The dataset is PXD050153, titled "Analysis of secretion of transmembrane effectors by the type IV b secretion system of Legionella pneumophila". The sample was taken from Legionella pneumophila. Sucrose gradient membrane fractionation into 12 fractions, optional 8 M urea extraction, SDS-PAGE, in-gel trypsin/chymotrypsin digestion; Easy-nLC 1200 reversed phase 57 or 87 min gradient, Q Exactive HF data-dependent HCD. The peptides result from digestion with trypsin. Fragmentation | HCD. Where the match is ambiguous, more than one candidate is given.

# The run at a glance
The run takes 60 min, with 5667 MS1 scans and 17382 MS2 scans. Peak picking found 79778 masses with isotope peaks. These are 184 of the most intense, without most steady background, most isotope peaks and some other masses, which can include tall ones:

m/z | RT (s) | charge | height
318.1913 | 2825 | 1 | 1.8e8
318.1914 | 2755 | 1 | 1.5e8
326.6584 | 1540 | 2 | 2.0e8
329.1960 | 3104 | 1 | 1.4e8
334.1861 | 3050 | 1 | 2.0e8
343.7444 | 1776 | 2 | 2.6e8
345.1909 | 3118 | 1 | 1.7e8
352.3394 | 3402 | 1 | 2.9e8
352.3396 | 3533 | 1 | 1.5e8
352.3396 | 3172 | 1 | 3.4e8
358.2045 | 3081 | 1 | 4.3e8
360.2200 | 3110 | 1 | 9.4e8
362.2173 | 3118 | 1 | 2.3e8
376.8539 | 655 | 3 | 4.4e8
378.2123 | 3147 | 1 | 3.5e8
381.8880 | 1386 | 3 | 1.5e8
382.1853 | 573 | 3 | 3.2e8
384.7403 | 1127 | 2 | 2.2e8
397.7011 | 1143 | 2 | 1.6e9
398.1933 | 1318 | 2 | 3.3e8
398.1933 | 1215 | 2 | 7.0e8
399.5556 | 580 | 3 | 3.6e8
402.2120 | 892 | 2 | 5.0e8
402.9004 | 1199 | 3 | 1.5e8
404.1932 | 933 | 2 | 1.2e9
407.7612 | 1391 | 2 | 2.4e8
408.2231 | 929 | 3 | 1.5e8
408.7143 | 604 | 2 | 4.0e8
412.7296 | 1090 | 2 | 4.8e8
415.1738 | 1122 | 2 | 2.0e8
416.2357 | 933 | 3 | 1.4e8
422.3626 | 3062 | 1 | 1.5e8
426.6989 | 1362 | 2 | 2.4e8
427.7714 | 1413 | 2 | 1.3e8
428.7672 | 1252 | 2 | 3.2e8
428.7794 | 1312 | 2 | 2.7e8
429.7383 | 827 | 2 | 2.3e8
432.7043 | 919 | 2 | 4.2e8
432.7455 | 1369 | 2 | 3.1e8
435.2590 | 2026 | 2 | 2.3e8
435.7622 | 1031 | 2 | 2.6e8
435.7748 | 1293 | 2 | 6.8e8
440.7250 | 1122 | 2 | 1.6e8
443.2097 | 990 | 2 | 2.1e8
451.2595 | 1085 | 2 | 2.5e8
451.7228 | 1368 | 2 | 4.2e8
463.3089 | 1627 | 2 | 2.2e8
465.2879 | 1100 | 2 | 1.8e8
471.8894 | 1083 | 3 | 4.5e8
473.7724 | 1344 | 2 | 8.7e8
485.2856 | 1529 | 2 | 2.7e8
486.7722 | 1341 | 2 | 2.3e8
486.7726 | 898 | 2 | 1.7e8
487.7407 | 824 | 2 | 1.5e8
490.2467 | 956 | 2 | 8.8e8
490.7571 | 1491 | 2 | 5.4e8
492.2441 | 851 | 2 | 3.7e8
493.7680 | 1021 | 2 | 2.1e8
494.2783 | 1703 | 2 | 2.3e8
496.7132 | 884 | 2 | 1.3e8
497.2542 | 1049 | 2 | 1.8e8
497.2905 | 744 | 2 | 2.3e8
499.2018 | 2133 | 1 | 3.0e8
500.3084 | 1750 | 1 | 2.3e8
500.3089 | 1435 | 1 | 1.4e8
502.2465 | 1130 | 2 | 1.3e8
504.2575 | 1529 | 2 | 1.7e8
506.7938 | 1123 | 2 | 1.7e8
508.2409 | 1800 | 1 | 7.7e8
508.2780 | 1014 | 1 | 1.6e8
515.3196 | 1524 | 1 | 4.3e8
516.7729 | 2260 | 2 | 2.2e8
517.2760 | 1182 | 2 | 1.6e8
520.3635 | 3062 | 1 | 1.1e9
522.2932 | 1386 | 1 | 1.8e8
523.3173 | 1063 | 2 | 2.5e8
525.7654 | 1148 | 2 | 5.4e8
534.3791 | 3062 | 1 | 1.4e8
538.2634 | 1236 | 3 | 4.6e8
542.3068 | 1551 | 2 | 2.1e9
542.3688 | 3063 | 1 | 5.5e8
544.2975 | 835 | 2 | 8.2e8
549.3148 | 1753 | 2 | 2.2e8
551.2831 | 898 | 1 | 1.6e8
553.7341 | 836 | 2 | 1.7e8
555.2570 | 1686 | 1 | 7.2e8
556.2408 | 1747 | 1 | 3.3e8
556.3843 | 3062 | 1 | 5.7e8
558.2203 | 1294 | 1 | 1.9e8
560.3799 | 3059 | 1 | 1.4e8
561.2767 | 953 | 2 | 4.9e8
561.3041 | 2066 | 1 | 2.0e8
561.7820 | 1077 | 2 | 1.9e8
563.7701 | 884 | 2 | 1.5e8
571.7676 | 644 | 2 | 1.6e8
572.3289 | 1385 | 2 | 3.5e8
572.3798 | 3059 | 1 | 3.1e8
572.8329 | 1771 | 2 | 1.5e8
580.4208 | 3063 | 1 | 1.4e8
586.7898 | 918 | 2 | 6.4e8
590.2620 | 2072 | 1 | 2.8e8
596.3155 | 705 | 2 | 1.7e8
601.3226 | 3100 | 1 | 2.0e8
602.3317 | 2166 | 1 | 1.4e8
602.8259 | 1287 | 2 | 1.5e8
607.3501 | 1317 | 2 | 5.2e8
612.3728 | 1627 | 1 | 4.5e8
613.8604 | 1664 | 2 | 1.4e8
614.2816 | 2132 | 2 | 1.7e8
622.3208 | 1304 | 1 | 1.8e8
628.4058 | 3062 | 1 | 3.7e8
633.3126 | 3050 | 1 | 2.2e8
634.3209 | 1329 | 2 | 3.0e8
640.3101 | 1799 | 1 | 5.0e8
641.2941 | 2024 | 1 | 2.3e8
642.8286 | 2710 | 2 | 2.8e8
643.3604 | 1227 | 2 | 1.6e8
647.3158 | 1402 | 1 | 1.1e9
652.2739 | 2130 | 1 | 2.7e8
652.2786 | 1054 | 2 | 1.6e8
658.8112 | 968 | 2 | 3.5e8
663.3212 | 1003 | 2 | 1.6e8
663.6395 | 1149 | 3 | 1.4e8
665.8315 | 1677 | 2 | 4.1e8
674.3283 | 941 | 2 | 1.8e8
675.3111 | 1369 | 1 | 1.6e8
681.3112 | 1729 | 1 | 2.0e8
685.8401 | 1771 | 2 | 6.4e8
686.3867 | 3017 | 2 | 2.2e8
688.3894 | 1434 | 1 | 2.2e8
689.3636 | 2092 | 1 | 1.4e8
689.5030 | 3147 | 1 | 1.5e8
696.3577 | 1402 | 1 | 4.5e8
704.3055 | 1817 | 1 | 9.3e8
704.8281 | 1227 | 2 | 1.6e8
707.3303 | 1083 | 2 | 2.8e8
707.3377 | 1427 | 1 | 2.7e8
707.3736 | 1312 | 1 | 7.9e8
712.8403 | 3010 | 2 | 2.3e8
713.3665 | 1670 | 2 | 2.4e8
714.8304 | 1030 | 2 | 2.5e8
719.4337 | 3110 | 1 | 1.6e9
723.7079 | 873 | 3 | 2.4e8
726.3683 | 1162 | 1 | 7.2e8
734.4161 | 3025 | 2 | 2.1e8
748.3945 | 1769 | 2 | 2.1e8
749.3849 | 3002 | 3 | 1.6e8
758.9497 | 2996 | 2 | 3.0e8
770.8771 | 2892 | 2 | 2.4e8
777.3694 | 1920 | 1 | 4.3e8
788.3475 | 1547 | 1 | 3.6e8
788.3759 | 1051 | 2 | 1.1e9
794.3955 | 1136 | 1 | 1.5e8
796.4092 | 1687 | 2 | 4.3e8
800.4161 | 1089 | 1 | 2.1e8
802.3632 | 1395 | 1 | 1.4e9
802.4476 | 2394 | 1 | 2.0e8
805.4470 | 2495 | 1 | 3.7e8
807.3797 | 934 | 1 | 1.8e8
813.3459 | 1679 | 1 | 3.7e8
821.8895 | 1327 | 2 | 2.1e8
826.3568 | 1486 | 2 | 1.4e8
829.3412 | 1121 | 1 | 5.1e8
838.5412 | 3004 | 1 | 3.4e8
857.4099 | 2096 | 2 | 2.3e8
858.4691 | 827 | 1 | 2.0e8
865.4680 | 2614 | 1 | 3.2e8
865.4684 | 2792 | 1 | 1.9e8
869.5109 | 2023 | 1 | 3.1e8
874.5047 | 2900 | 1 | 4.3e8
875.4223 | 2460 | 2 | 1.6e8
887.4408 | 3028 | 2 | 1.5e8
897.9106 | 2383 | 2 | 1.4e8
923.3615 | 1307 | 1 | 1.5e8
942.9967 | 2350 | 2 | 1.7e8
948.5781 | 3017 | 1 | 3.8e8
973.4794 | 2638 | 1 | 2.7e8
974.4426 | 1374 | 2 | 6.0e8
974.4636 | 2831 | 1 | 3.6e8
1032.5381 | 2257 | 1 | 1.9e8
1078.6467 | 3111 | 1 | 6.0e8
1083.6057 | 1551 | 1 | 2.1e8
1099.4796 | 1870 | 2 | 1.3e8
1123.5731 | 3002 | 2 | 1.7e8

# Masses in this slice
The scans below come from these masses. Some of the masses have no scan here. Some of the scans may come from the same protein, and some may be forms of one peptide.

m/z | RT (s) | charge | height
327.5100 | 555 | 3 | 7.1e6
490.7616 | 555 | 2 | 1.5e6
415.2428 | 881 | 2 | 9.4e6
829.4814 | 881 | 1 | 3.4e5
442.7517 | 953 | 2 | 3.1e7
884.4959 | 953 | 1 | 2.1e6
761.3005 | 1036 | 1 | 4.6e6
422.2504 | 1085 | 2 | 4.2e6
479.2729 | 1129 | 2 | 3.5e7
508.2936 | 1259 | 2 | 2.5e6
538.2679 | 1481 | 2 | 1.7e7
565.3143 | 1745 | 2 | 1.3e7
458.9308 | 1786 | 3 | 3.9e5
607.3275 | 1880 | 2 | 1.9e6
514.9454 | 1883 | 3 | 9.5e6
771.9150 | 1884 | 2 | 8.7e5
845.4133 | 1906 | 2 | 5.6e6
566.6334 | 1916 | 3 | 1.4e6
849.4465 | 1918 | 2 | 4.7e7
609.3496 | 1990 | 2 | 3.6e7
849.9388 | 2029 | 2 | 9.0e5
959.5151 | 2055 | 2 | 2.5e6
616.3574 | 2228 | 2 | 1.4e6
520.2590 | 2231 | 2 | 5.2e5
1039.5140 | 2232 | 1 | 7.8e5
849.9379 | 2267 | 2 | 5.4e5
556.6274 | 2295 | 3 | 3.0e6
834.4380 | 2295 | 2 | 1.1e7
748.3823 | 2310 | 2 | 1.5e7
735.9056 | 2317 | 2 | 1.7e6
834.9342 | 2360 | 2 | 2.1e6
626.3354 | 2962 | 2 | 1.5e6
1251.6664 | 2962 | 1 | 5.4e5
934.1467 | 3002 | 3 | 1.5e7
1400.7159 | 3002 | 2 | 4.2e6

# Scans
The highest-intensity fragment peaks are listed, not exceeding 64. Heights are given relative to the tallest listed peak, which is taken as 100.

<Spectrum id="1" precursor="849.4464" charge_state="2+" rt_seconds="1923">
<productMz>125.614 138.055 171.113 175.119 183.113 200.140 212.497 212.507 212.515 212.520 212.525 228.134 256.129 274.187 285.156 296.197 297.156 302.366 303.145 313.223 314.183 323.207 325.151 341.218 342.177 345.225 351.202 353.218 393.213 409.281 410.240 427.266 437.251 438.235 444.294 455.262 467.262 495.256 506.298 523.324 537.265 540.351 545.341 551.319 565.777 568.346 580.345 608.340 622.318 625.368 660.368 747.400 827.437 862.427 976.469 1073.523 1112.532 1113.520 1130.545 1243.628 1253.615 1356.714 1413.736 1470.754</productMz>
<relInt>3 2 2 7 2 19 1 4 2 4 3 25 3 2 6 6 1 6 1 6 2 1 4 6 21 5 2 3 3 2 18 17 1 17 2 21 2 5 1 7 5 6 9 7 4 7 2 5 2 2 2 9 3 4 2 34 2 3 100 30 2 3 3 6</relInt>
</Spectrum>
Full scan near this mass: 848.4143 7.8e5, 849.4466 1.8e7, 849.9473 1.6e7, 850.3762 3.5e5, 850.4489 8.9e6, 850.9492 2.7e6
Assigned peaks:
- 175.119: y1 +R
- 274.187: y2 +V
- 345.225: y3 +A
- 444.294: y4 +V
- 545.341: y5 +T
- 660.368: y6 +D
- 747.400: y7 +S
- 862.427: y8 +D
- 976.469: y9 +N
- 1073.523: y10 +P
- 537.265: y10^2
- 1130.545: y11 +G
- 565.777: y11^2
- 1243.628: y12 +I
- 622.318: y12^2
- 1356.714: y13 +L
- 1413.736: y14 +G
- 1470.754: y15 +G
- 228.134: b2 +NL
- 285.156: b3 +G
- 342.177: b4 +G
- 455.262: b5 +L
- 568.346: b6 +I
- 625.368: b7 +G
- 427.266: y4-17
- 1112.532: y11-18
- 1113.520: y11-17
- 325.151: b4-17
- 437.251: b5-18
- 438.235: b5-17
- 551.319: b6-17
- 608.340: b7-17
- 200.140: a2
- 314.183: a4
- 540.351: a6
- 171.113: int. LG
- 341.218: int. LGGL
Plausible peptides:
1) NLGGLIGPNDSDTVAVR (99%)
Source protein: Agglutination protein (tolC, Q5ZXA5)

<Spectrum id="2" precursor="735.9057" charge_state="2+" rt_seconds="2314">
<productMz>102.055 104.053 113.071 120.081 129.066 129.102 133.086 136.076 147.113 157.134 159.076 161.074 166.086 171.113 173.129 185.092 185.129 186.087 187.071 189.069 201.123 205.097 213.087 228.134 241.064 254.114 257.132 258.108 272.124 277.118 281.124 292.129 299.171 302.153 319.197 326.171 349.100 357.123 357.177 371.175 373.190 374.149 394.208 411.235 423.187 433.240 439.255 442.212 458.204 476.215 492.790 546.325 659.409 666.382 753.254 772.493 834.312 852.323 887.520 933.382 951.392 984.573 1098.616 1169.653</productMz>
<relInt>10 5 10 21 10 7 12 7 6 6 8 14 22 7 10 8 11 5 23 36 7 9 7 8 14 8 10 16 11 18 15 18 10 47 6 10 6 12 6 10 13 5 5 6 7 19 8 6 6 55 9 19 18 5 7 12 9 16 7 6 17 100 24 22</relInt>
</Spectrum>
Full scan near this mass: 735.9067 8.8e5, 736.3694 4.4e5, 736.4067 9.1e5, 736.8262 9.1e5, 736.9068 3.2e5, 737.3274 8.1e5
Assigned peaks:
- 147.113: y1 +K
- 319.197: y3 +TA
- 433.240: y4 +N
- 546.325: y5 +L
- 659.409: y6 +L
- 772.493: y7 +I
- 887.520: y8 +D
- 984.573: y9 +P
- 492.790: y9^2
- 1098.616: y10 +N
- 1169.653: y11 +A
- 189.069: b2 +GM
- 302.153: b3 +I
- 373.190: b4 +A
- 129.102: y1-18
- 201.123: y2-17
- 161.074: a2
- 157.134: int. IA-28
- 185.092: int. PD-28
- 185.129: int. IA
- 186.087: int. AN
- 213.087: int. PD
- 228.134: int. LN
- 299.171: int. IAN
- 326.171: int. PDI
- 439.255: int. PDIL
- 666.382: int. PDILLN
- 104.053: Imm-M
Plausible peptides:
1) GMIANPDILLNTAK (99%)
Source protein: Agglutination protein (tolC, Q5ZXA5)

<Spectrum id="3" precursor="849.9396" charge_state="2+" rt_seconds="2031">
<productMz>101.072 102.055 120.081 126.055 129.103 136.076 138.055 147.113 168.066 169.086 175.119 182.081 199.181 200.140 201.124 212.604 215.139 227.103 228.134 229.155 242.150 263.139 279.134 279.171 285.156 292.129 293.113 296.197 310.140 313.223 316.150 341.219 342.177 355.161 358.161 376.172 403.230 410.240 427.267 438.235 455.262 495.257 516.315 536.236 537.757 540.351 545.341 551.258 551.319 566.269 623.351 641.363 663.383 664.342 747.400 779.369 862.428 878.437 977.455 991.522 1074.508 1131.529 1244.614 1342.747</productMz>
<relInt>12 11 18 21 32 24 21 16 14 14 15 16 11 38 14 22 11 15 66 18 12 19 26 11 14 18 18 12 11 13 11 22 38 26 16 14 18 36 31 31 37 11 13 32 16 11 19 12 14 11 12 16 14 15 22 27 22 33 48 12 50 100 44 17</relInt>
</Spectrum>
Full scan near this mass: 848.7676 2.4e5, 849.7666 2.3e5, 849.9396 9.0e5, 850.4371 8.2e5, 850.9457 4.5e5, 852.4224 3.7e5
Compared with scan 1, the neutral mass is about 0.99 Da heavier. Shared peaks include scan 1's b2, b3, b4, b5, y1, y5, y7 and y8. Shifted by that mass, divided by the ion's charge: that scan's y9 to 977.455, y10 to 1074.508, y10^2 to 537.757, y11 to 1131.529, y11^2 to 566.269.
Assigned peaks:
- 175.119: y1 +R
- 545.341: y5
- 747.400: y7 +SD
- 862.428: y8 +D
- 977.455: y9 +N(deam)
- 1074.508: y10 +P
- 537.757: y10^2
- 1131.529: y11 +G
- 566.269: y11^2
- 1244.614: y12 +I
- 228.134: b2 +NL
- 285.156: b3 +G
- 342.177: b4 +G
- 455.262: b5 +L
- 427.267: y4-17
- 438.235: b5-17
- 551.319: b6-17
- 200.140: a2
- 201.124: int. TV
- 316.150: int. DTV
- 341.219: int. LGGL
Plausible peptides:
1) NLGGLIGPN(deam)DSDTVAVR (98%)
Source protein: Agglutination protein (tolC, Q5ZXA5)

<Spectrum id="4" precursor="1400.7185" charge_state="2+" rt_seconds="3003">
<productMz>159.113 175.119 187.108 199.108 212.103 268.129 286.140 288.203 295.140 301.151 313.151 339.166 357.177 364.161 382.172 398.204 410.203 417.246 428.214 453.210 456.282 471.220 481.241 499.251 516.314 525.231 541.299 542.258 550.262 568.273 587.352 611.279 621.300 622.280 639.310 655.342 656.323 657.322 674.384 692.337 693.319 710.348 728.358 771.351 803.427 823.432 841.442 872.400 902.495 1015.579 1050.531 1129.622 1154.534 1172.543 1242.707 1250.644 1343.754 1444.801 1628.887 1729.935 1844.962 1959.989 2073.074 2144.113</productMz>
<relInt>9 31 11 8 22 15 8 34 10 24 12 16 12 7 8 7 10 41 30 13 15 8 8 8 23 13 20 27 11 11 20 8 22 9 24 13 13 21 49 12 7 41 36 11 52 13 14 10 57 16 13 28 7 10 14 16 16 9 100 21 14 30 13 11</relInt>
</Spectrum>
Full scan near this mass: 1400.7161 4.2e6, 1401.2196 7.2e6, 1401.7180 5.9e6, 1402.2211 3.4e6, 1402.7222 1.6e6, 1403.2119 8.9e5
Assigned peaks:
- 175.119: y1 +R
- 288.203: y2 +L
- 417.246: y3 +E
- 516.314: y4 +V
- 587.352: y5 +A
- 674.384: y6 +S
- 803.427: y7 +E
- 902.495: y8 +V
- 1015.579: y9 +I
- 1129.622: y10 +N
- 1242.707: y11 +L
- 1343.754: y12 +T
- 1444.801: y13 +T
- 1628.887: y15 +PS
- 1729.935: y16 +T
- 1844.962: y17 +D
- 1959.989: y18 +D
- 2073.074: y19 +I
- 2144.113: y20 +A
- 1250.644: y24^2
- 187.108: b2 +SV
- 301.151: b3 +N
- 398.204: b4 +P
- 499.251: b5 +T
- 657.322: b7 +SA
- 728.358: b8 +A
- 841.442: b9 +I
- 1172.543: b12 +DDT
- 481.241: b5-18
- 568.273: b6-18
- 639.310: b7-18
- 710.348: b8-18
- 823.432: b9-18
- 1154.534: b12-18
- 159.113: a2
- 199.108: int. PT
- 212.103: int. NP
- 268.129: int. PTS-18
- 286.140: int. PTS
- 295.140: int. NPT-18
- 313.151: int. NPT
- 357.177: int. PTSA
- 428.214: int. PTSAA
- 541.299: int. PTSAAI
Plausible peptides:
1) SVNPTSAAIDDTPSTTLNIVESAVELR (99%)
Source protein: Agglutination protein (tolC, Q5ZXA5)

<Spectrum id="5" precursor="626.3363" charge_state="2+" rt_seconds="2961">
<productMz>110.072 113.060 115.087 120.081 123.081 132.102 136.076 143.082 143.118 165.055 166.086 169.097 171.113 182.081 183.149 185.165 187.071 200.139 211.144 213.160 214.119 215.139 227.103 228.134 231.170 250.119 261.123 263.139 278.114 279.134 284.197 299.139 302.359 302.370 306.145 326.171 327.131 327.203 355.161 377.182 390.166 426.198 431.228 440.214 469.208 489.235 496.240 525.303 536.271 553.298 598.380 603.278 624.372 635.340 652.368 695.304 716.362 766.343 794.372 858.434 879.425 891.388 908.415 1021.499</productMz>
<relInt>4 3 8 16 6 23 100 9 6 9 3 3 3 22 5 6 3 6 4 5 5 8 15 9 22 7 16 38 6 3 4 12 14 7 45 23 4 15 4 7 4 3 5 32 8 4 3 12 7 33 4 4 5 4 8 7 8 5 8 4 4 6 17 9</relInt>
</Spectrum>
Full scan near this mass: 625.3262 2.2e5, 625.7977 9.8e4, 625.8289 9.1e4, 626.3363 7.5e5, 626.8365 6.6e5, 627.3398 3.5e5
Assigned peaks:
- 132.102: y1 +L
- 231.170: y2 +V
- 143.082: b2 +AA
- 306.145: b3 +Y
- 469.208: b4 +Y
- 695.304: b6 +PE
- 794.372: b7 +V
- 908.415: b8 +N
- 1021.499: b9 +L
- 213.160: y2-18
- 891.388: b8-17
- 115.087: a2
- 326.171: int. PEV
- 327.203: int. VNL
- 390.166: int. YPE
- 440.214: int. PEVN
- 489.235: int. YPEV
- 553.298: int. PEVNL
- 652.368: int. PEVNLV
- 136.076: Imm-Y
Plausible peptides:
1) AAYYPEVNLVL (99%)
Source protein: Agglutination protein (tolC, Q5ZXA5)

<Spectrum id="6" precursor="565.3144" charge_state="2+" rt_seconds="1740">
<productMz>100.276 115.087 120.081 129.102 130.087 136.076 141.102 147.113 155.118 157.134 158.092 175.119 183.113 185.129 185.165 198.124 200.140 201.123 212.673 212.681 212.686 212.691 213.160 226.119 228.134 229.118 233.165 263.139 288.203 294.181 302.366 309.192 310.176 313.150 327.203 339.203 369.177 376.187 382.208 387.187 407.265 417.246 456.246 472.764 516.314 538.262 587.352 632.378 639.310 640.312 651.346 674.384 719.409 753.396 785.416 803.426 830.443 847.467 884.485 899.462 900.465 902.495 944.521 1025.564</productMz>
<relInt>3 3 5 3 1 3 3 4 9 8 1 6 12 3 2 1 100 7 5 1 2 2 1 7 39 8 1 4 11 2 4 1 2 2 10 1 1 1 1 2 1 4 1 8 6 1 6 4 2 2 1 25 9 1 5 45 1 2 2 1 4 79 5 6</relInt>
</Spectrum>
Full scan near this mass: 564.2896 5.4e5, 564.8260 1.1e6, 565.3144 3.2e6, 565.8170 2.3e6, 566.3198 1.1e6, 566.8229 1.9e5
Against scan 4, the neutral mass is about 1670.81 Da lighter. Shared peaks include scan 4's y1, y2, y3, y4, y5, y6, y7 and y8.
Assigned peaks:
- 175.119: y1 +R
- 288.203: y2 +L
- 417.246: y3 +E
- 516.314: y4 +V
- 587.352: y5 +A
- 294.181: y5^2
- 674.384: y6 +S
- 803.426: y7 +E
- 902.495: y8 +V
- 228.134: b2 +NI
- 327.203: b3 +V
- 456.246: b4 +E
- 158.092: y1-17
- 785.416: y7-18
- 884.485: y8-18
- 309.192: b3-18
- 310.176: b3-17
- 200.140: a2
- 185.165: int. IV-28
- 201.123: int. VE-28
- 213.160: int. IV
- 229.118: int. VE
- 387.187: int. VESA
Plausible peptides:
1) NIVESAVELR (99%)
Source protein: Agglutination protein (tolC, Q5ZXA5)

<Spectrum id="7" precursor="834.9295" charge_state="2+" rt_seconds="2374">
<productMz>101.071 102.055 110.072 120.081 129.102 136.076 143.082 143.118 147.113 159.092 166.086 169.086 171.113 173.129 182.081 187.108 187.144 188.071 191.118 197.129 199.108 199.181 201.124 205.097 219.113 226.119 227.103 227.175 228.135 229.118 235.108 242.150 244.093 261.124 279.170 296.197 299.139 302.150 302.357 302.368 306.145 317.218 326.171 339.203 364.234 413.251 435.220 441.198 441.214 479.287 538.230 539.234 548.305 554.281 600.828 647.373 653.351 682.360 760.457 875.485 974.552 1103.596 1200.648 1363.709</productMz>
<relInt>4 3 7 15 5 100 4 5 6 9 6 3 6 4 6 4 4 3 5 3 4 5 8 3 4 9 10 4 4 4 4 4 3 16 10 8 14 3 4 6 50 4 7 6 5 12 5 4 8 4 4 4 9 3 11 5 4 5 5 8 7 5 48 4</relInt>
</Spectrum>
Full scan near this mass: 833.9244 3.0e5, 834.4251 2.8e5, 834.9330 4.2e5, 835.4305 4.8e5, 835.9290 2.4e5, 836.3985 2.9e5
Assigned peaks:
- 147.113: y1 +K
- 435.220: y4 +NSS
- 548.305: y5 +L
- 647.373: y6 +V
- 760.457: y7 +L
- 875.485: y8 +N(deam)
- 974.552: y9 +V
- 1103.596: y10 +E
- 1200.648: y11 +P
- 600.828: y11^2
- 1363.709: y12 +Y
- 682.360: y12^2
- 143.082: b2 +AA
- 306.145: b3 +Y
- 129.102: y1-18
- 199.108: int. PE-28
- 201.124: int. EV-28
- 227.103: int. PE
- 228.135: int. LN
- 229.118: int. EV
- 235.108: int. AY
- 261.124: int. YP
- 326.171: int. PEV
- 441.198: int. PEVN(deam)
- 554.281: int. PEVN(deam)L
- 653.351: int. PEVN(deam)LV
- 102.055: Imm-E
- 136.076: Imm-Y
Plausible peptides:
1) AAYYPEVN(deam)LVLNSSK (99%)
Source protein: Agglutination protein (tolC, Q5ZXA5)

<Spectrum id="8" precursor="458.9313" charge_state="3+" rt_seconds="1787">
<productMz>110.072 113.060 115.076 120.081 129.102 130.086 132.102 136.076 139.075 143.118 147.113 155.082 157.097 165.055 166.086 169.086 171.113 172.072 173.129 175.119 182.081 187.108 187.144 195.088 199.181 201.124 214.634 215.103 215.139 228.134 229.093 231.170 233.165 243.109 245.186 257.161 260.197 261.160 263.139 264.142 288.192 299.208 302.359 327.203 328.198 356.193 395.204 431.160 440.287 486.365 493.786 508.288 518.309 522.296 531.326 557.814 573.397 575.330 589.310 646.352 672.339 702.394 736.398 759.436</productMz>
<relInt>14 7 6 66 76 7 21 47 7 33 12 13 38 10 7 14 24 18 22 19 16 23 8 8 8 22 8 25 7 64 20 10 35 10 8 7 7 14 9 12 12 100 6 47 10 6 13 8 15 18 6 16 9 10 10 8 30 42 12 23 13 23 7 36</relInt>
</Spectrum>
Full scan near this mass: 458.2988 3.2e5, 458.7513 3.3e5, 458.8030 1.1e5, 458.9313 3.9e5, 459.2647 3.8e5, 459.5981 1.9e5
Assigned peaks:
- 175.119: y1 +R
- 531.326: y4 +EVK
- 646.352: y5 +N(deam)
- 759.436: y6 +I
- 493.786: y9^2 +GGI
- 522.296: y10^2 +G
- 557.814: y11^2 +A
- 261.160: b2 +LF
- 257.161: y4-18^2
- 233.165: a2
- 120.081: Imm-F
Plausible peptides:
1) LFAGGGIIN(deam)EVKR (90%)
Source protein: Agglutination protein (tolC, Q5ZXA5)

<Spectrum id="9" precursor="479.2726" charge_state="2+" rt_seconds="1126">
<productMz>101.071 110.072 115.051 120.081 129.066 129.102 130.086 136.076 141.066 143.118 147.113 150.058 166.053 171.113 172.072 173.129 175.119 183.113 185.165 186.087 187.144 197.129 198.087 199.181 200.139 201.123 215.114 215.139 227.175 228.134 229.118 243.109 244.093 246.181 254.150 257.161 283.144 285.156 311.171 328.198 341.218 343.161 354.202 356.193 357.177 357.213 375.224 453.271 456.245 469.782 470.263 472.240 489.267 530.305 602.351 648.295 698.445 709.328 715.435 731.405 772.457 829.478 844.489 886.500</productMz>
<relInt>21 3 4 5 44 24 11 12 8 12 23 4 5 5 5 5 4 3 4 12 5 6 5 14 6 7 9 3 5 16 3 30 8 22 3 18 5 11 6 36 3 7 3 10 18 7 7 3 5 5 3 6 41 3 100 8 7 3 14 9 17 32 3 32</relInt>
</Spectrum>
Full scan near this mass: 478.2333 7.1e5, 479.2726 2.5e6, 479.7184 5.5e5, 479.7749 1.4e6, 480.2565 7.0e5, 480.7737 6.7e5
Assigned peaks:
- 147.113: y1 +K
- 246.181: y2 +V
- 375.224: y3 +E
- 489.267: y4 +N
- 602.351: y5 +I
- 715.435: y6 +I
- 772.457: y7 +G
- 829.478: y8 +G
- 886.500: y9 +G
- 129.066: b2 +AG
- 186.087: b3 +G
- 243.109: b4 +G
- 356.193: b5 +I
- 129.102: y1-18
- 130.086: y1-17
- 357.213: y3-18
- 472.240: y4-17
- 101.071: a2
- 215.114: a4
- 328.198: a5
- 470.263: p-18^2
- 115.051: int. GG
- 143.118: int. GI-28
- 171.113: int. GI
- 172.072: int. GGG
- 199.181: int. II-28
- 200.139: int. IN-28
- 201.123: int. EV-28
- 227.175: int. II
- 228.134: int. IN
- 229.118: int. EV
- 244.093: int. NE
- 285.156: int. GGGI
- 341.218: int. IIN
- 343.161: int. NEV
- 357.177: int. INE
- 456.245: int. INEV
Plausible peptides:
1) AGGGIINEVK (99%)
Source protein: Agglutination protein (tolC, Q5ZXA5)

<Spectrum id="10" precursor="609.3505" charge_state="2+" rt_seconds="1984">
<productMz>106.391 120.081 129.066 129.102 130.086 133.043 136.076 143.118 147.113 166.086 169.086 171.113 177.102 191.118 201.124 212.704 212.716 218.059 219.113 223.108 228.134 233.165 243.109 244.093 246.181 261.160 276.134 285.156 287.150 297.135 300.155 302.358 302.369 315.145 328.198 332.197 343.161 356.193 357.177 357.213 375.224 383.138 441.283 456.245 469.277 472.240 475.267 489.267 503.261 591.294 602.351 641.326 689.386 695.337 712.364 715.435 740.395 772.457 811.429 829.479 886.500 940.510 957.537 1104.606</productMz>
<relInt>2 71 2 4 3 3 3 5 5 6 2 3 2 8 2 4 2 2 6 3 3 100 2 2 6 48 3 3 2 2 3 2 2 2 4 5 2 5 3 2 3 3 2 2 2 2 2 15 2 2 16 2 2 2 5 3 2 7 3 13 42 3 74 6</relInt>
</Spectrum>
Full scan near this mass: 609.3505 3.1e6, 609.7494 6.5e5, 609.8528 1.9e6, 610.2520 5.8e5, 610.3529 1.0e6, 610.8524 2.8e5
Against scan 9, this peptide measures about 260.16 Da heavier. The peaks in common include that scan's y2, y3, y4, y5, y6, y7, y8 and y9. Shifted by that mass: scan 9's b4 to 503.261 (b6 here).
Assigned peaks:
- 147.113: y1 +K
- 246.181: y2 +V
- 375.224: y3 +E
- 489.267: y4 +N
- 602.351: y5 +I
- 715.435: y6 +I
- 772.457: y7 +G
- 829.479: y8 +G
- 886.500: y9 +G
- 957.537: y10 +A
- 1104.606: y11 +F
- 261.160: b2 +LF
- 332.197: b3 +A
- 503.261: b6 +GGG
- 129.102: y1-18
- 130.086: y1-17
- 357.213: y3-18
- 472.240: y4-17
- 940.510: y10-17
- 233.165: a2
- 475.267: a6
- 129.066: int. AG
- 143.118: int. GI-28
- 171.113: int. GI
- 191.118: int. FA-28
- 219.113: int. FA
- 228.134: int. IN
- 243.109: int. AGGG
- 244.093: int. NE
- 276.134: int. FAG
- 285.156: int. GGGI
- 343.161: int. NEV
- 357.177: int. INE
- 456.245: int. INEV
- 120.081: Imm-F
Plausible peptides:
1) LFAGGGIINEVK (99%)
Source protein: Agglutination protein (tolC, Q5ZXA5)

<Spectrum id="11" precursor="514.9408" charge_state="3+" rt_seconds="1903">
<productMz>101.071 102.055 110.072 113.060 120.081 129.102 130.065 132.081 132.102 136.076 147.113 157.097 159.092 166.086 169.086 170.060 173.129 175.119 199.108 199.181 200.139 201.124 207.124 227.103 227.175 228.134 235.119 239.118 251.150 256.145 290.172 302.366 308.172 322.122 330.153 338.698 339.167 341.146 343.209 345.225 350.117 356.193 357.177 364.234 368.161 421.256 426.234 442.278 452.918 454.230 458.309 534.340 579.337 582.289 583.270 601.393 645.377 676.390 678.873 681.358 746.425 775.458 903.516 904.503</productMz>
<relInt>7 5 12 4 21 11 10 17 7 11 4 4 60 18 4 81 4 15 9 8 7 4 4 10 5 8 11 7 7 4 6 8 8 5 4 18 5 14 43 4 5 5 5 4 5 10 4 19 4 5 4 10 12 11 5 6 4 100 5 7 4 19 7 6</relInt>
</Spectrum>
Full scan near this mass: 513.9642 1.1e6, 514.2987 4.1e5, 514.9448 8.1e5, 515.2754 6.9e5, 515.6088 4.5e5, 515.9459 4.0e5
Assigned peaks:
- 175.119: y1 +R
- 343.209: y3 +PA
- 442.278: y4 +V
- 579.337: y5 +H
- 290.172: y5^2
- 676.390: y6 +P
- 338.698: y6^2
- 775.458: y7 +V
- 903.516: y8 +Q
- 678.873: y12^2
- 452.918: y12^3
- 256.145: a2
- 199.108: int. PE-28
- 200.139: int. NL-28
- 207.124: int. PH-28
- 227.103: int. PE
- 228.134: int. NL
- 235.119: int. PH
- 339.167: int. ENL-18
- 341.146: int. PEN
- 356.193: int. NLQ
- 357.177: int. ENL
- 454.230: int. PENL
- 582.289: int. PENLQ
- 681.358: int. PENLQV
- 101.071: Imm-Q
- 102.055: Imm-E
- 110.072: Imm-H
- 159.092: Imm-W
Plausible peptides:
1) WPENLQVPHVPAR (90%)
Source protein: Agglutination protein (tolC, Q5ZXA5)

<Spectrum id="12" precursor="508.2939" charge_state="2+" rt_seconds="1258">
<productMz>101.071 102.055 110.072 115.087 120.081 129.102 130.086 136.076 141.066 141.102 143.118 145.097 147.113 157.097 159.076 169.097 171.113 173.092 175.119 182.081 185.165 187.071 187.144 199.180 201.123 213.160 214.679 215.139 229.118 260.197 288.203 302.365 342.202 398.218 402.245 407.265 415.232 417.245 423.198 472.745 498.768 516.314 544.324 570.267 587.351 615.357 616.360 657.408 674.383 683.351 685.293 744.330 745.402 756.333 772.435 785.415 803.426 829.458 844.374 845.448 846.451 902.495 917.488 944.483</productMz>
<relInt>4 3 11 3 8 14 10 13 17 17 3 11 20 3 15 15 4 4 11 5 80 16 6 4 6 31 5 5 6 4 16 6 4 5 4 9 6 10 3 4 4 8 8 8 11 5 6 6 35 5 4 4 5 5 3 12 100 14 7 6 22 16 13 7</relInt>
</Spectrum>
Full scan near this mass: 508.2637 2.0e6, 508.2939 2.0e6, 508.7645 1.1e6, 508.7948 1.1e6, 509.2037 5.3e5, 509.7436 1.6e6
Relative to scan 6, this peptide measures about 114.04 Da lighter. Recurring here: scan 6's y1, y2, y3, y4, y5, y6, y7 and y8. Shifted by that mass: that scan's b3 to 213.160 (b2 here), b4 to 342.202 (b3 here).
Assigned peaks:
- 175.119: y1 +R
- 288.203: y2 +L
- 417.245: y3 +E
- 516.314: y4 +V
- 587.351: y5 +A
- 674.383: y6 +S
- 803.426: y7 +E
- 902.495: y8 +V
- 213.160: b2 +IV
- 342.202: b3 +E
- 785.415: y7-18
- 185.165: a2
- 141.066: int. SA-18
- 143.118: int. AV-28
- 159.076: int. SA
- 171.113: int. AV
- 201.123: int. VE-28
- 229.118: int. VE
- 102.055: Imm-E
Plausible peptides:
1) IVESAVELR (99%)
Source protein: Agglutination protein (tolC, Q5ZXA5)

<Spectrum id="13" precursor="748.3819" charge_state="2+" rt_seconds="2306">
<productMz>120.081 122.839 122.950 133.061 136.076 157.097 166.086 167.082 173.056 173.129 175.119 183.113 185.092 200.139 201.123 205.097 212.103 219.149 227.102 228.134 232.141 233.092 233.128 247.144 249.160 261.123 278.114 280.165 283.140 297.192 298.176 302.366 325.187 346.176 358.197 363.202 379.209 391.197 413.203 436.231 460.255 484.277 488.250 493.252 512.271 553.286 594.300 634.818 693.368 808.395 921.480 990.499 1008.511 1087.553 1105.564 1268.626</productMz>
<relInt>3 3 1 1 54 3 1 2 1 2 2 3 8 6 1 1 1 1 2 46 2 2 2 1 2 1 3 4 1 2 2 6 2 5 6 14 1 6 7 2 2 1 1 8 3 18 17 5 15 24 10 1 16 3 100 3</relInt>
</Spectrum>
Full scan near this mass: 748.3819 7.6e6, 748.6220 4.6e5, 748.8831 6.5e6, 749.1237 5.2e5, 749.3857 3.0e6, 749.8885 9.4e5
Assigned peaks:
- 175.119: y1 +R
- 232.141: y2 +G
- 379.209: y3 +F
- 436.231: y4 +G
- 493.252: y5 +G
- 594.300: y6 +T
- 693.368: y7 +V
- 808.395: y8 +D
- 921.480: y9 +I
- 1008.511: y10 +S
- 1105.564: y11 +P
- 553.286: y11^2
- 1268.626: y12 +Y
- 634.818: y12^2
- 228.134: b3 +GGL
- 391.197: b4 +Y
- 488.250: b5 +P
- 990.499: y10-18
- 1087.553: y11-18
- 200.139: a3
- 363.202: a4
- 460.255: a5
- 157.097: int. PS-28
- 167.082: int. PS-18
- 173.129: int. SI-28
- 183.113: int. SI-18
- 185.092: int. PS
- 201.123: int. SI
- 205.097: int. GF
- 233.128: int. YP-28
- 261.123: int. YP
- 280.165: int. PSI-18
- 298.176: int. PSI
- 413.203: int. PSID
- 512.271: int. PSIDV
- 120.081: Imm-F
- 136.076: Imm-Y
Plausible peptides:
1) GGLYPSIDVTGGFGR (99%)
Source protein: Agglutination protein (tolC, Q5ZXA5)

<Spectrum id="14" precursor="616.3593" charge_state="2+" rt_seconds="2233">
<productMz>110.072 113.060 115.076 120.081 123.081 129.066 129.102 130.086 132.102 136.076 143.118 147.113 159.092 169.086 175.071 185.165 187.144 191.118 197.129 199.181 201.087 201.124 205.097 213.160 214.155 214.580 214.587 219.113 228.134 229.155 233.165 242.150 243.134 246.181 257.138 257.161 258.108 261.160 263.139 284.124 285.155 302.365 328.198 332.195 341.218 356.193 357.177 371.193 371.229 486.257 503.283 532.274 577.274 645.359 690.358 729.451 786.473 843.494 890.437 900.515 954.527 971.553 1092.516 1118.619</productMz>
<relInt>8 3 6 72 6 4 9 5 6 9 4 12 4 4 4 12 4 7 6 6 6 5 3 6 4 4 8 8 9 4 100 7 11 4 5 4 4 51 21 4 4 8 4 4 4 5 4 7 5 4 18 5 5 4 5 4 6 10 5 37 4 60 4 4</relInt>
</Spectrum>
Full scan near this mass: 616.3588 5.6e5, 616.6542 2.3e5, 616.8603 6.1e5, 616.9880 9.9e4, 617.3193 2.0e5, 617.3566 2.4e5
Against scan 10, the neutral mass is about 14.02 Da heavier. The peaks in common include scan 10's b2, b3, y1 and y2. Moved by the same mass: that scan's y4 to 503.283, y6 to 729.451, y7 to 786.473, y8 to 843.494, y9 to 900.515.
Assigned peaks:
- 147.113: y1 +K
- 246.181: y2 +V
- 503.283: y4 +NE(me)
- 729.451: y6 +II
- 786.473: y7 +G
- 843.494: y8 +G
- 900.515: y9 +G
- 971.553: y10 +A
- 1118.619: y11 +F
- 261.160: b2 +LF
- 332.195: b3 +A
- 129.102: y1-18
- 130.086: y1-17
- 229.155: y2-17
- 371.229: y3-18
- 486.257: y4-17
- 954.527: y10-17
- 233.165: a2
- 129.066: int. AG
- 191.118: int. FA-28
- 219.113: int. FA
- 228.134: int. IN
- 243.134: int. E(me)V
- 258.108: int. NE(me)
- 285.155: int. GGGI
- 341.218: int. IIN
- 357.177: int. NE(me)V
- 371.193: int. INE(me)
- 120.081: Imm-F
Plausible peptides:
1) LFAGGGIINE(me)VK (90%)
Source protein: Agglutination protein (tolC, Q5ZXA5)

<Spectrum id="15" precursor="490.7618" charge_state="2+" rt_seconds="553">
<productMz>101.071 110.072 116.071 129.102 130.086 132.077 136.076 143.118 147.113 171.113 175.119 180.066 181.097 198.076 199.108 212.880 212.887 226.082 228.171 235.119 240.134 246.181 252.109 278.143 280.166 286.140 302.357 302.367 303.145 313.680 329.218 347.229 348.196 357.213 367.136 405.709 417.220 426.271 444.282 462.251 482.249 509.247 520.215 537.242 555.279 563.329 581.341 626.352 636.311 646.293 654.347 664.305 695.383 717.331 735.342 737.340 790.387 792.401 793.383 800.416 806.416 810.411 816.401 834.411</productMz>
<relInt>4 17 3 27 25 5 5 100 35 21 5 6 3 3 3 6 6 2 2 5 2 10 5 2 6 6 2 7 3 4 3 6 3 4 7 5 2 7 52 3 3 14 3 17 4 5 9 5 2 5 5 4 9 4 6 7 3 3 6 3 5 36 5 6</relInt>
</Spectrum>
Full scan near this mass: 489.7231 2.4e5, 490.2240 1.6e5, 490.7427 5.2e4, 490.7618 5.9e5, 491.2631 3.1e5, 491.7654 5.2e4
Assigned peaks:
- 147.113: y1 +K
- 246.181: y2 +V
- 347.229: y3 +T
- 444.282: y4 +P
- 581.341: y5 +H
- 695.383: y6 +N
- 348.196: y6^2
- 810.411: y7 +D
- 405.709: y7^2
- 462.251: y8^2 +L
- 171.113: b2 +GL
- 286.140: b3 +D
- 537.242: b5 +NH
- 735.342: b7 +PT
- 834.411: b8 +V
- 129.102: y1-18
- 130.086: y1-17
- 228.171: y2-18
- 329.218: y3-18
- 426.271: y4-18
- 563.329: y5-18
- 792.401: y7-18
- 793.383: y7-17
- 520.215: b5-17
- 717.331: b7-18
- 816.401: b8-18
- 143.118: a2
- 509.247: a5
- 806.416: a8
- 482.249: p-17^2
- 181.097: int. PT-18
- 199.108: int. PT
- 235.119: int. HP
- 252.109: int. NH
- 367.136: int. DNH
- 110.072: Imm-H
Plausible peptides:
1) GLDNHPTVK (99%)
Source protein: Agglutination protein (tolC, Q5ZXA5)

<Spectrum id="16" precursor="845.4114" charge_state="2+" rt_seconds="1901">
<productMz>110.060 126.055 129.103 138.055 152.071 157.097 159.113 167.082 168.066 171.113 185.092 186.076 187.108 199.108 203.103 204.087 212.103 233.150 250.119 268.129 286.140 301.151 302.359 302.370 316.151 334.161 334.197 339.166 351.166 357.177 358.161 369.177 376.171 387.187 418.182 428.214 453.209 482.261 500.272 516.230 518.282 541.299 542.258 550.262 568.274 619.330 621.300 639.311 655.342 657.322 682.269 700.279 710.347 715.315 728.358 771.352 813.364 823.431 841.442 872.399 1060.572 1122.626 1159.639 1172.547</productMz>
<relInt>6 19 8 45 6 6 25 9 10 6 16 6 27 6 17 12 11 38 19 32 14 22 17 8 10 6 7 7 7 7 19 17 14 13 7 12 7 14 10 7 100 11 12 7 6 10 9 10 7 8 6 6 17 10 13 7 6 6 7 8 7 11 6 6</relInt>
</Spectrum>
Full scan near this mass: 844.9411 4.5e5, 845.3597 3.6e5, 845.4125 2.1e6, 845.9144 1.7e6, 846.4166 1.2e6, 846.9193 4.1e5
Relative to scan 4, the neutral mass is about 1110.61 Da lighter. Recurring here: that scan's b2, b3, b7, b8, b9 and b12. Moved by the same mass: scan 4's y15 to 518.282 (y5 here), y16 to 619.330 (y6 here).
Assigned peaks:
- 233.150: y2 +TL
- 334.197: y3 +T
- 518.282: y5 +PS
- 619.330: y6 +T
- 187.108: b2 +SV
- 301.151: b3 +N
- 657.322: b7
- 728.358: b8 +A
- 841.442: b9 +I
- 1172.547: b12 +DDT
- 500.272: y5-18
- 568.274: b6-18
- 639.311: b7-18
- 710.347: b8-18
- 823.431: b9-18
- 159.113: a2
- 268.129: int. PTS-18
- 286.140: int. PTS
- 357.177: int. PTSA
- 387.187: int. TPST
- 428.214: int. PTSAA
- 541.299: int. PTSAAI
Plausible peptides:
1) SVNPTSAAIDDTPSTTL (99%)
Source protein: Agglutination protein (tolC, Q5ZXA5)

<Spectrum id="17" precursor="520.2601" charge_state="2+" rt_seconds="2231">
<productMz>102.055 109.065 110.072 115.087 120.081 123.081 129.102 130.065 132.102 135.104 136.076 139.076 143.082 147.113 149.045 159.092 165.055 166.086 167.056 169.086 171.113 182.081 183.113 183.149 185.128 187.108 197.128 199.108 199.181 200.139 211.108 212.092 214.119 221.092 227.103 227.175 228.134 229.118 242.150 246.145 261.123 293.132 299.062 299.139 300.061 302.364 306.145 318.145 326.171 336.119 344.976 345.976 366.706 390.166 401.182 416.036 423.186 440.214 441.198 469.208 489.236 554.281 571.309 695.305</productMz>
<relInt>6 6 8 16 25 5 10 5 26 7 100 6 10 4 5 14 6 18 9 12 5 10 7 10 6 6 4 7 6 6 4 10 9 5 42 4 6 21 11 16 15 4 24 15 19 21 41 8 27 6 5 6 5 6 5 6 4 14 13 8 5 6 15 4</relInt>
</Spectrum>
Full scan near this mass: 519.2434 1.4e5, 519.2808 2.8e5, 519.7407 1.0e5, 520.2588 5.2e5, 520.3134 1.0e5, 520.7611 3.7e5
Compared with scan 5, this peptide measures about 212.15 Da lighter. Shared peaks include that scan's b2, b3, b4, b6 and y1.
Assigned peaks:
- 132.102: y1 +L
- 246.145: y2 +N
- 571.309: y5 +PEV
- 143.082: b2 +AA
- 306.145: b3 +Y
- 469.208: b4 +Y
- 695.305: b6 +PE
- 228.134: y2-18
- 229.118: y2-17
- 554.281: y5-17
- 115.087: a2
- 326.171: int. PEV
- 390.166: int. YPE
- 440.214: int. PEVN
- 489.236: int. YPEV
- 102.055: Imm-E
- 136.076: Imm-Y
Plausible peptides:
1) AAYYPEVNL (99%)
Source protein: Agglutination protein (tolC, Q5ZXA5)

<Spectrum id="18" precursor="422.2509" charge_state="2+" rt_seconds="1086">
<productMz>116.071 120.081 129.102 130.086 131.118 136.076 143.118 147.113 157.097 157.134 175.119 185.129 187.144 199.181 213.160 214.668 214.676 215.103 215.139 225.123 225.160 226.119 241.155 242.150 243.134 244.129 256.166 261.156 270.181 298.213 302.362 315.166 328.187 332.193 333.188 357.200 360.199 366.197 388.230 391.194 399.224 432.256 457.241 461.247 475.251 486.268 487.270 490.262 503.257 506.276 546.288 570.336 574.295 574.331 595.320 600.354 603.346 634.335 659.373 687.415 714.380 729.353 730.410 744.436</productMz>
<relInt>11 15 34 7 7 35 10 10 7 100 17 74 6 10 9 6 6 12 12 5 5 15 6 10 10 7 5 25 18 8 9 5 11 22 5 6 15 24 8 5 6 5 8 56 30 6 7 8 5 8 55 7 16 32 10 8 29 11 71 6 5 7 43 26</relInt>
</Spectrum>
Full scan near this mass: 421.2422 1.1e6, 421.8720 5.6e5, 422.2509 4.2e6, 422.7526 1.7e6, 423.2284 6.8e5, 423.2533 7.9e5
Assigned peaks:
- 147.113: y1 +K
- 261.156: y2 +N
- 332.193: y3 +A
- 475.251: y4 +E(me)
- 546.288: y5 +A
- 659.373: y6 +L
- 730.410: y7 +A
- 185.129: b2 +LA
- 298.213: b3 +L
- 129.102: y1-18
- 130.086: y1-17
- 244.129: y2-17
- 315.166: y3-17
- 457.241: y4-18
- 157.134: a2
- 215.103: int. AE(me)
- 256.166: int. ALA
- 328.187: int. LAE(me)
- 399.224: int. ALAE(me)
Plausible peptides:
1) LALAE(me)ANK (90%)
Source protein: Agglutination protein (tolC, Q5ZXA5)

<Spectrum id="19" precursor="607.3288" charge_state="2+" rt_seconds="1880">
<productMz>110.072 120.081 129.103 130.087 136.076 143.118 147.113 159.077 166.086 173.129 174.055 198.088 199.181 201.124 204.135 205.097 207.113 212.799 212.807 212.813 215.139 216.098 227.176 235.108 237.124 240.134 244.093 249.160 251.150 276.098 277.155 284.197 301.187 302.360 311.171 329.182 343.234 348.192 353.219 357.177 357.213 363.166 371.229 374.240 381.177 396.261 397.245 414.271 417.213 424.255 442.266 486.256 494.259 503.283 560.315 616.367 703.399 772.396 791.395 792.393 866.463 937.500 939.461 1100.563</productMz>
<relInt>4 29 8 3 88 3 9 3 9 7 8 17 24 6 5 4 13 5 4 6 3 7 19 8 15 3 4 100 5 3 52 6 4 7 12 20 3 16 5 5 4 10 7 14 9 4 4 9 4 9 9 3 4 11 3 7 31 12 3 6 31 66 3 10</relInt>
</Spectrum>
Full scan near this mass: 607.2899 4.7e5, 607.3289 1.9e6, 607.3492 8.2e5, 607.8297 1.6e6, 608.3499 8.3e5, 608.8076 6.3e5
Assigned peaks:
- 147.113: y1 +K
- 374.240: y3 +NL
- 503.283: y4 +E
- 616.367: y5 +I
- 703.399: y6 +S
- 866.463: y7 +Y
- 937.500: y8 +A
- 1100.563: y9 +Y
- 277.155: b2 +LY
- 348.192: b3 +A
- 129.103: y1-18
- 130.087: y1-17
- 357.213: y3-17
- 486.256: y4-17
- 249.160: a2
- 173.129: int. SI-28
- 201.124: int. SI
- 207.113: int. YA-28
- 216.098: int. EN-28
- 235.108: int. YA
- 244.093: int. EN
- 357.177: int. IEN
- 136.076: Imm-Y
Plausible peptides:
1) LYAYSIENLK (99%)
Source protein: Agglutination protein (tolC, Q5ZXA5)

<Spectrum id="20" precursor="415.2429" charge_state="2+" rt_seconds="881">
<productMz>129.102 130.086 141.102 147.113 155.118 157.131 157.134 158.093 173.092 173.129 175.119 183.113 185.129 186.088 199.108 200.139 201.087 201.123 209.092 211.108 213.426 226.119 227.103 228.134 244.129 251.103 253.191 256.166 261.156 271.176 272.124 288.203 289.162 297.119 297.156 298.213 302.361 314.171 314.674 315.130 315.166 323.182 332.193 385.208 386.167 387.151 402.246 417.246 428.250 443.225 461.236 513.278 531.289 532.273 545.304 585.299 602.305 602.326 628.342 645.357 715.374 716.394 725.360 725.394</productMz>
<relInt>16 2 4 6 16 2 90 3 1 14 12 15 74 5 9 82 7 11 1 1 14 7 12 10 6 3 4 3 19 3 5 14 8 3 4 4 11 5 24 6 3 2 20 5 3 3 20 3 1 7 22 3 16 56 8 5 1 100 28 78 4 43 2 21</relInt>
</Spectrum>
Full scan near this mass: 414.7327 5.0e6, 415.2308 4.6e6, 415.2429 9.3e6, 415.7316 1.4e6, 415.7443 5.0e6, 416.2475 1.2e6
Against scan 18, this peptide measures about 14.02 Da lighter. The peaks in common include that scan's b2, b3, y1, y2 and y3. Moved by the same mass: scan 18's y4 to 461.236, y5 to 532.273, y6 to 645.357, y7 to 716.394.
Assigned peaks:
- 147.113: y1 +K
- 261.156: y2 +N
- 332.193: y3 +A
- 461.236: y4 +E
- 532.273: y5 +A
- 645.357: y6 +L
- 323.182: y6^2
- 716.394: y7 +A
- 185.129: b2 +LA
- 298.213: b3 +L
- 129.102: y1-18
- 130.086: y1-17
- 244.129: y2-17
- 315.166: y3-17
- 443.225: y4-18
- 157.134: a2
- 158.093: int. AN-28
- 173.092: int. AE-28
- 186.088: int. AN
- 201.087: int. AE
- 256.166: int. ALA
- 272.124: int. AEA
- 297.119: int. EAN-18
- 314.171: int. LAE
- 315.130: int. EAN
- 385.208: int. ALAE
- 386.167: int. AEAN
Plausible peptides:
1) LALAEANK (99%)
Source protein: Agglutination protein (tolC, Q5ZXA5)

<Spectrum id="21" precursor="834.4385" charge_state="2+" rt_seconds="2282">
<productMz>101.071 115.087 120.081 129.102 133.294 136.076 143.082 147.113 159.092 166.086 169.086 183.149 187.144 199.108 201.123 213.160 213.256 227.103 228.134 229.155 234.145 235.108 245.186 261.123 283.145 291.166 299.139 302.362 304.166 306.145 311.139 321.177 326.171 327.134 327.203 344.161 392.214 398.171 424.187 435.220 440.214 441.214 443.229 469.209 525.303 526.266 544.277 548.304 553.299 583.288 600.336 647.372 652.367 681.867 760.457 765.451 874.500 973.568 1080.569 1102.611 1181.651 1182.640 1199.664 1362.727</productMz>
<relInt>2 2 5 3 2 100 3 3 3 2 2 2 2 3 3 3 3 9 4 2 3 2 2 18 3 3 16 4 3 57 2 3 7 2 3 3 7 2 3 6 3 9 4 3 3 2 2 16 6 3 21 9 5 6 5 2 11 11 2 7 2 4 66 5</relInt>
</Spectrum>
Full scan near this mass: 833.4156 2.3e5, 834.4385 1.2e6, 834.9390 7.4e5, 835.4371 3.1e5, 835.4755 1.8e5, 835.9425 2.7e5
Relative to scan 7, this peptide measures about 0.98 Da lighter. The peaks in common include that scan's b2, b3, y1, y4, y5, y6 and y7. Shifted by that mass, divided by the ion's charge: that scan's y8 to 874.500, y9 to 973.568, y10 to 1102.611, y11 to 1199.664, y11^2 to 600.336.
Assigned peaks:
- 147.113: y1 +K
- 234.145: y2 +S
- 321.177: y3 +S
- 435.220: y4 +N
- 548.304: y5 +L
- 647.372: y6 +V
- 760.457: y7 +L
- 874.500: y8 +N
- 973.568: y9 +V
- 1102.611: y10 +E
- 1199.664: y11 +P
- 600.336: y11^2
- 1362.727: y12 +Y
- 681.867: y12^2
- 143.082: b2 +AA
- 306.145: b3 +Y
- 469.209: b4 +Y
- 129.102: y1-18
- 1181.651: y11-18
- 1182.640: y11-17
- 115.087: a2
- 441.214: a4
- 199.108: int. PE-28
- 213.160: int. LV
- 227.103: int. PE
- 228.134: int. NL
- 235.108: int. AY
- 261.123: int. YP
- 299.139: int. YY-28
- 326.171: int. PEV
- 327.134: int. YY
- 327.203: int. VNL
- 398.171: int. AYY
- 424.187: int. YYP
- 440.214: int. PEVN
- 553.299: int. PEVNL
- 652.367: int. PEVNLV
- 136.076: Imm-Y
Plausible peptides:
1) AAYYPEVNLVLNSSK (99%)
Source protein: Agglutination protein (tolC, Q5ZXA5)

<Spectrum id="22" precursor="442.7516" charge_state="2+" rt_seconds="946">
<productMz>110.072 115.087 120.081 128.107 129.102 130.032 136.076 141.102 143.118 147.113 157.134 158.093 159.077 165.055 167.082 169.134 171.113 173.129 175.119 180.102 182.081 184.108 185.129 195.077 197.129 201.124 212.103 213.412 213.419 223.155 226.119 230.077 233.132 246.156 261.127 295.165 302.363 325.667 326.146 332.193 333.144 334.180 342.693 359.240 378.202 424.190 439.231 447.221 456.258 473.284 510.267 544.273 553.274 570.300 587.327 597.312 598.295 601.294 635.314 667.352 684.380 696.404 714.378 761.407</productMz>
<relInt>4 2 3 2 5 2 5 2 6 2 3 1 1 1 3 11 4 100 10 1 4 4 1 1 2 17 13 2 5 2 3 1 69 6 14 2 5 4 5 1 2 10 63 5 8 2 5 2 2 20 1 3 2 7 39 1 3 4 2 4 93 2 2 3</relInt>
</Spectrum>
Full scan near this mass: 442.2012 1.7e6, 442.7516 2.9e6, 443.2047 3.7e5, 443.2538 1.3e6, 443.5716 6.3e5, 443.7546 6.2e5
Assigned peaks:
- 175.119: y1 +R
- 246.156: y2 +A
- 359.240: y3 +L
- 473.284: y4 +N
- 587.327: y5 +N
- 684.380: y6 +P
- 342.693: y6^2
- 201.124: b2 +SL
- 158.093: y1-17
- 456.258: y4-17
- 570.300: y5-17
- 667.352: y6-17
- 334.180: y6-17^2
- 173.129: a2
- 157.134: int. LA-28
- 184.108: int. PN-28
- 185.129: int. LA
- 212.103: int. PN
- 326.146: int. PNN
- 439.231: int. LPNN
- 510.267: int. PNNLA
Plausible peptides:
1) SLPNNLAR (95%)
Source protein: Agglutination protein (tolC, Q5ZXA5)

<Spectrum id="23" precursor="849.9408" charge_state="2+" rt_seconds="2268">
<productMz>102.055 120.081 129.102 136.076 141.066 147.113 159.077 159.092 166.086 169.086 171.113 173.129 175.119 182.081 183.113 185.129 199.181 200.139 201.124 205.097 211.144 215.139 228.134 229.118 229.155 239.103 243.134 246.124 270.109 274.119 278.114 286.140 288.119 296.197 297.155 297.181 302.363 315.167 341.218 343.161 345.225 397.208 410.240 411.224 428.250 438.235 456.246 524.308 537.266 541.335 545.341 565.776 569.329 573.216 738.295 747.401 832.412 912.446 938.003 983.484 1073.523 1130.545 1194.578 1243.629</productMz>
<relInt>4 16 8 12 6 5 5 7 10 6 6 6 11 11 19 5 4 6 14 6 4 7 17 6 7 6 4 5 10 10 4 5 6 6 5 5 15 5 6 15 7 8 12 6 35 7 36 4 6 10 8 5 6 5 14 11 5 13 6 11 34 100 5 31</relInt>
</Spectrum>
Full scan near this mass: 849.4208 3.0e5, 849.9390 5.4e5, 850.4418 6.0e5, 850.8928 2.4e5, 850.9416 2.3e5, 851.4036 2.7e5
Same precursor as scan 3, but 4 min later. A modification may sit on another residue here, which would move the fragments between the two sites. Recurring here: that scan's y1, y5 and y7.
Assigned peaks:
- 175.119: y1 +R
- 345.225: y3 +AV
- 545.341: y5 +TV
- 747.401: y7 +SD
- 1073.523: y10 +PND
- 537.266: y10^2
- 1130.545: y11 +G
- 565.776: y11^2
- 1243.629: y12 +I
- 229.118: b2 +N(deam)L
- 286.140: b3 +G
- 343.161: b4 +G
- 456.246: b5 +L
- 569.329: b6 +I
- 438.235: b5-18
- 201.124: a2
- 315.167: a4
- 428.250: a5
- 541.335: a6
- 171.113: int. LG
- 228.134: int. LGG
- 341.218: int. LGGL
Plausible peptides:
1) N(deam)LGGLIGPNDSDTVAVR (95%)
Source protein: Agglutination protein (tolC, Q5ZXA5)

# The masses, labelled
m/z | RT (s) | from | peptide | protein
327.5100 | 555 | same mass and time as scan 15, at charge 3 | GLDNHPTVK | tolC
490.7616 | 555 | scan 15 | GLDNHPTVK | tolC
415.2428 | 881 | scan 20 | LALAEANK | tolC
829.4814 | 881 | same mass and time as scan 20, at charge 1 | LALAEANK | tolC
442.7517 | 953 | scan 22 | SLPNNLAR | tolC
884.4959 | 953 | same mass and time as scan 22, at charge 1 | SLPNNLAR | tolC
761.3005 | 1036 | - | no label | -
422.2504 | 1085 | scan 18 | LALAE(me)ANK | tolC
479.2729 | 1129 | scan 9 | AGGGIINEVK | tolC
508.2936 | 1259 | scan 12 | IVESAVELR | tolC
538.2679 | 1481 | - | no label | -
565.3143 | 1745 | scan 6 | NIVESAVELR | tolC
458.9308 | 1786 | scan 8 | LFAGGGIIN(deam)EVKR | tolC
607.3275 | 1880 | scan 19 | LYAYSIENLK | tolC
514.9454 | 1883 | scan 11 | WPENLQVPHVPAR | tolC
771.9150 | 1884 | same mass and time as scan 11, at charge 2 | WPENLQVPHVPAR | tolC
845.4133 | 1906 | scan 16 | SVNPTSAAIDDTPSTTL | tolC
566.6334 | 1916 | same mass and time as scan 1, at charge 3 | NLGGLIGPNDSDTVAVR | tolC
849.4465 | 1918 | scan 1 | NLGGLIGPNDSDTVAVR | tolC
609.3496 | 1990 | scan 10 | LFAGGGIINEVK | tolC
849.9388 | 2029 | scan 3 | NLGGLIGPN(deam)DSDTVAVR | tolC
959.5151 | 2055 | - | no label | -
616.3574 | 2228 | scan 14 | LFAGGGIINE(me)VK | tolC
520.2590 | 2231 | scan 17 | AAYYPEVNL | tolC
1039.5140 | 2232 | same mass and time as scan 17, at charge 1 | AAYYPEVNL | tolC
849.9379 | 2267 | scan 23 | N(deam)LGGLIGPNDSDTVAVR | tolC
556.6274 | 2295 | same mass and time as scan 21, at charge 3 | AAYYPEVNLVLNSSK | tolC
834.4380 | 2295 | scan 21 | AAYYPEVNLVLNSSK | tolC
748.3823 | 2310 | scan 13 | GGLYPSIDVTGGFGR | tolC
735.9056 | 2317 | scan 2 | GMIANPDILLNTAK | tolC
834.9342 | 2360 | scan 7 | AAYYPEVN(deam)LVLNSSK | tolC
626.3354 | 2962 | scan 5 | AAYYPEVNLVL | tolC
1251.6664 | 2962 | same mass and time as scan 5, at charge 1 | AAYYPEVNLVL | tolC
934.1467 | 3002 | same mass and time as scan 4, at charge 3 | SVNPTSAAIDDTPSTTLNIVESAVELR | tolC
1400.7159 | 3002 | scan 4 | SVNPTSAAIDDTPSTTLNIVESAVELR | tolC

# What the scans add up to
- Scans 1, 2, 3, 4, 5, 6, 7, 8, 9, 10, 11, 12, 13, 14, 15, 16, 17, 18, 19, 20, 21, 22 and 23: 18 peptides of Agglutination protein (tolC, Q5ZXA5). These scans cover residues 28-41, 54-68, 71-97, 100-112, 148-157, 187-194, 215-227, 229-236, 241-249, 267-281 and 284-300 of its 574 residues.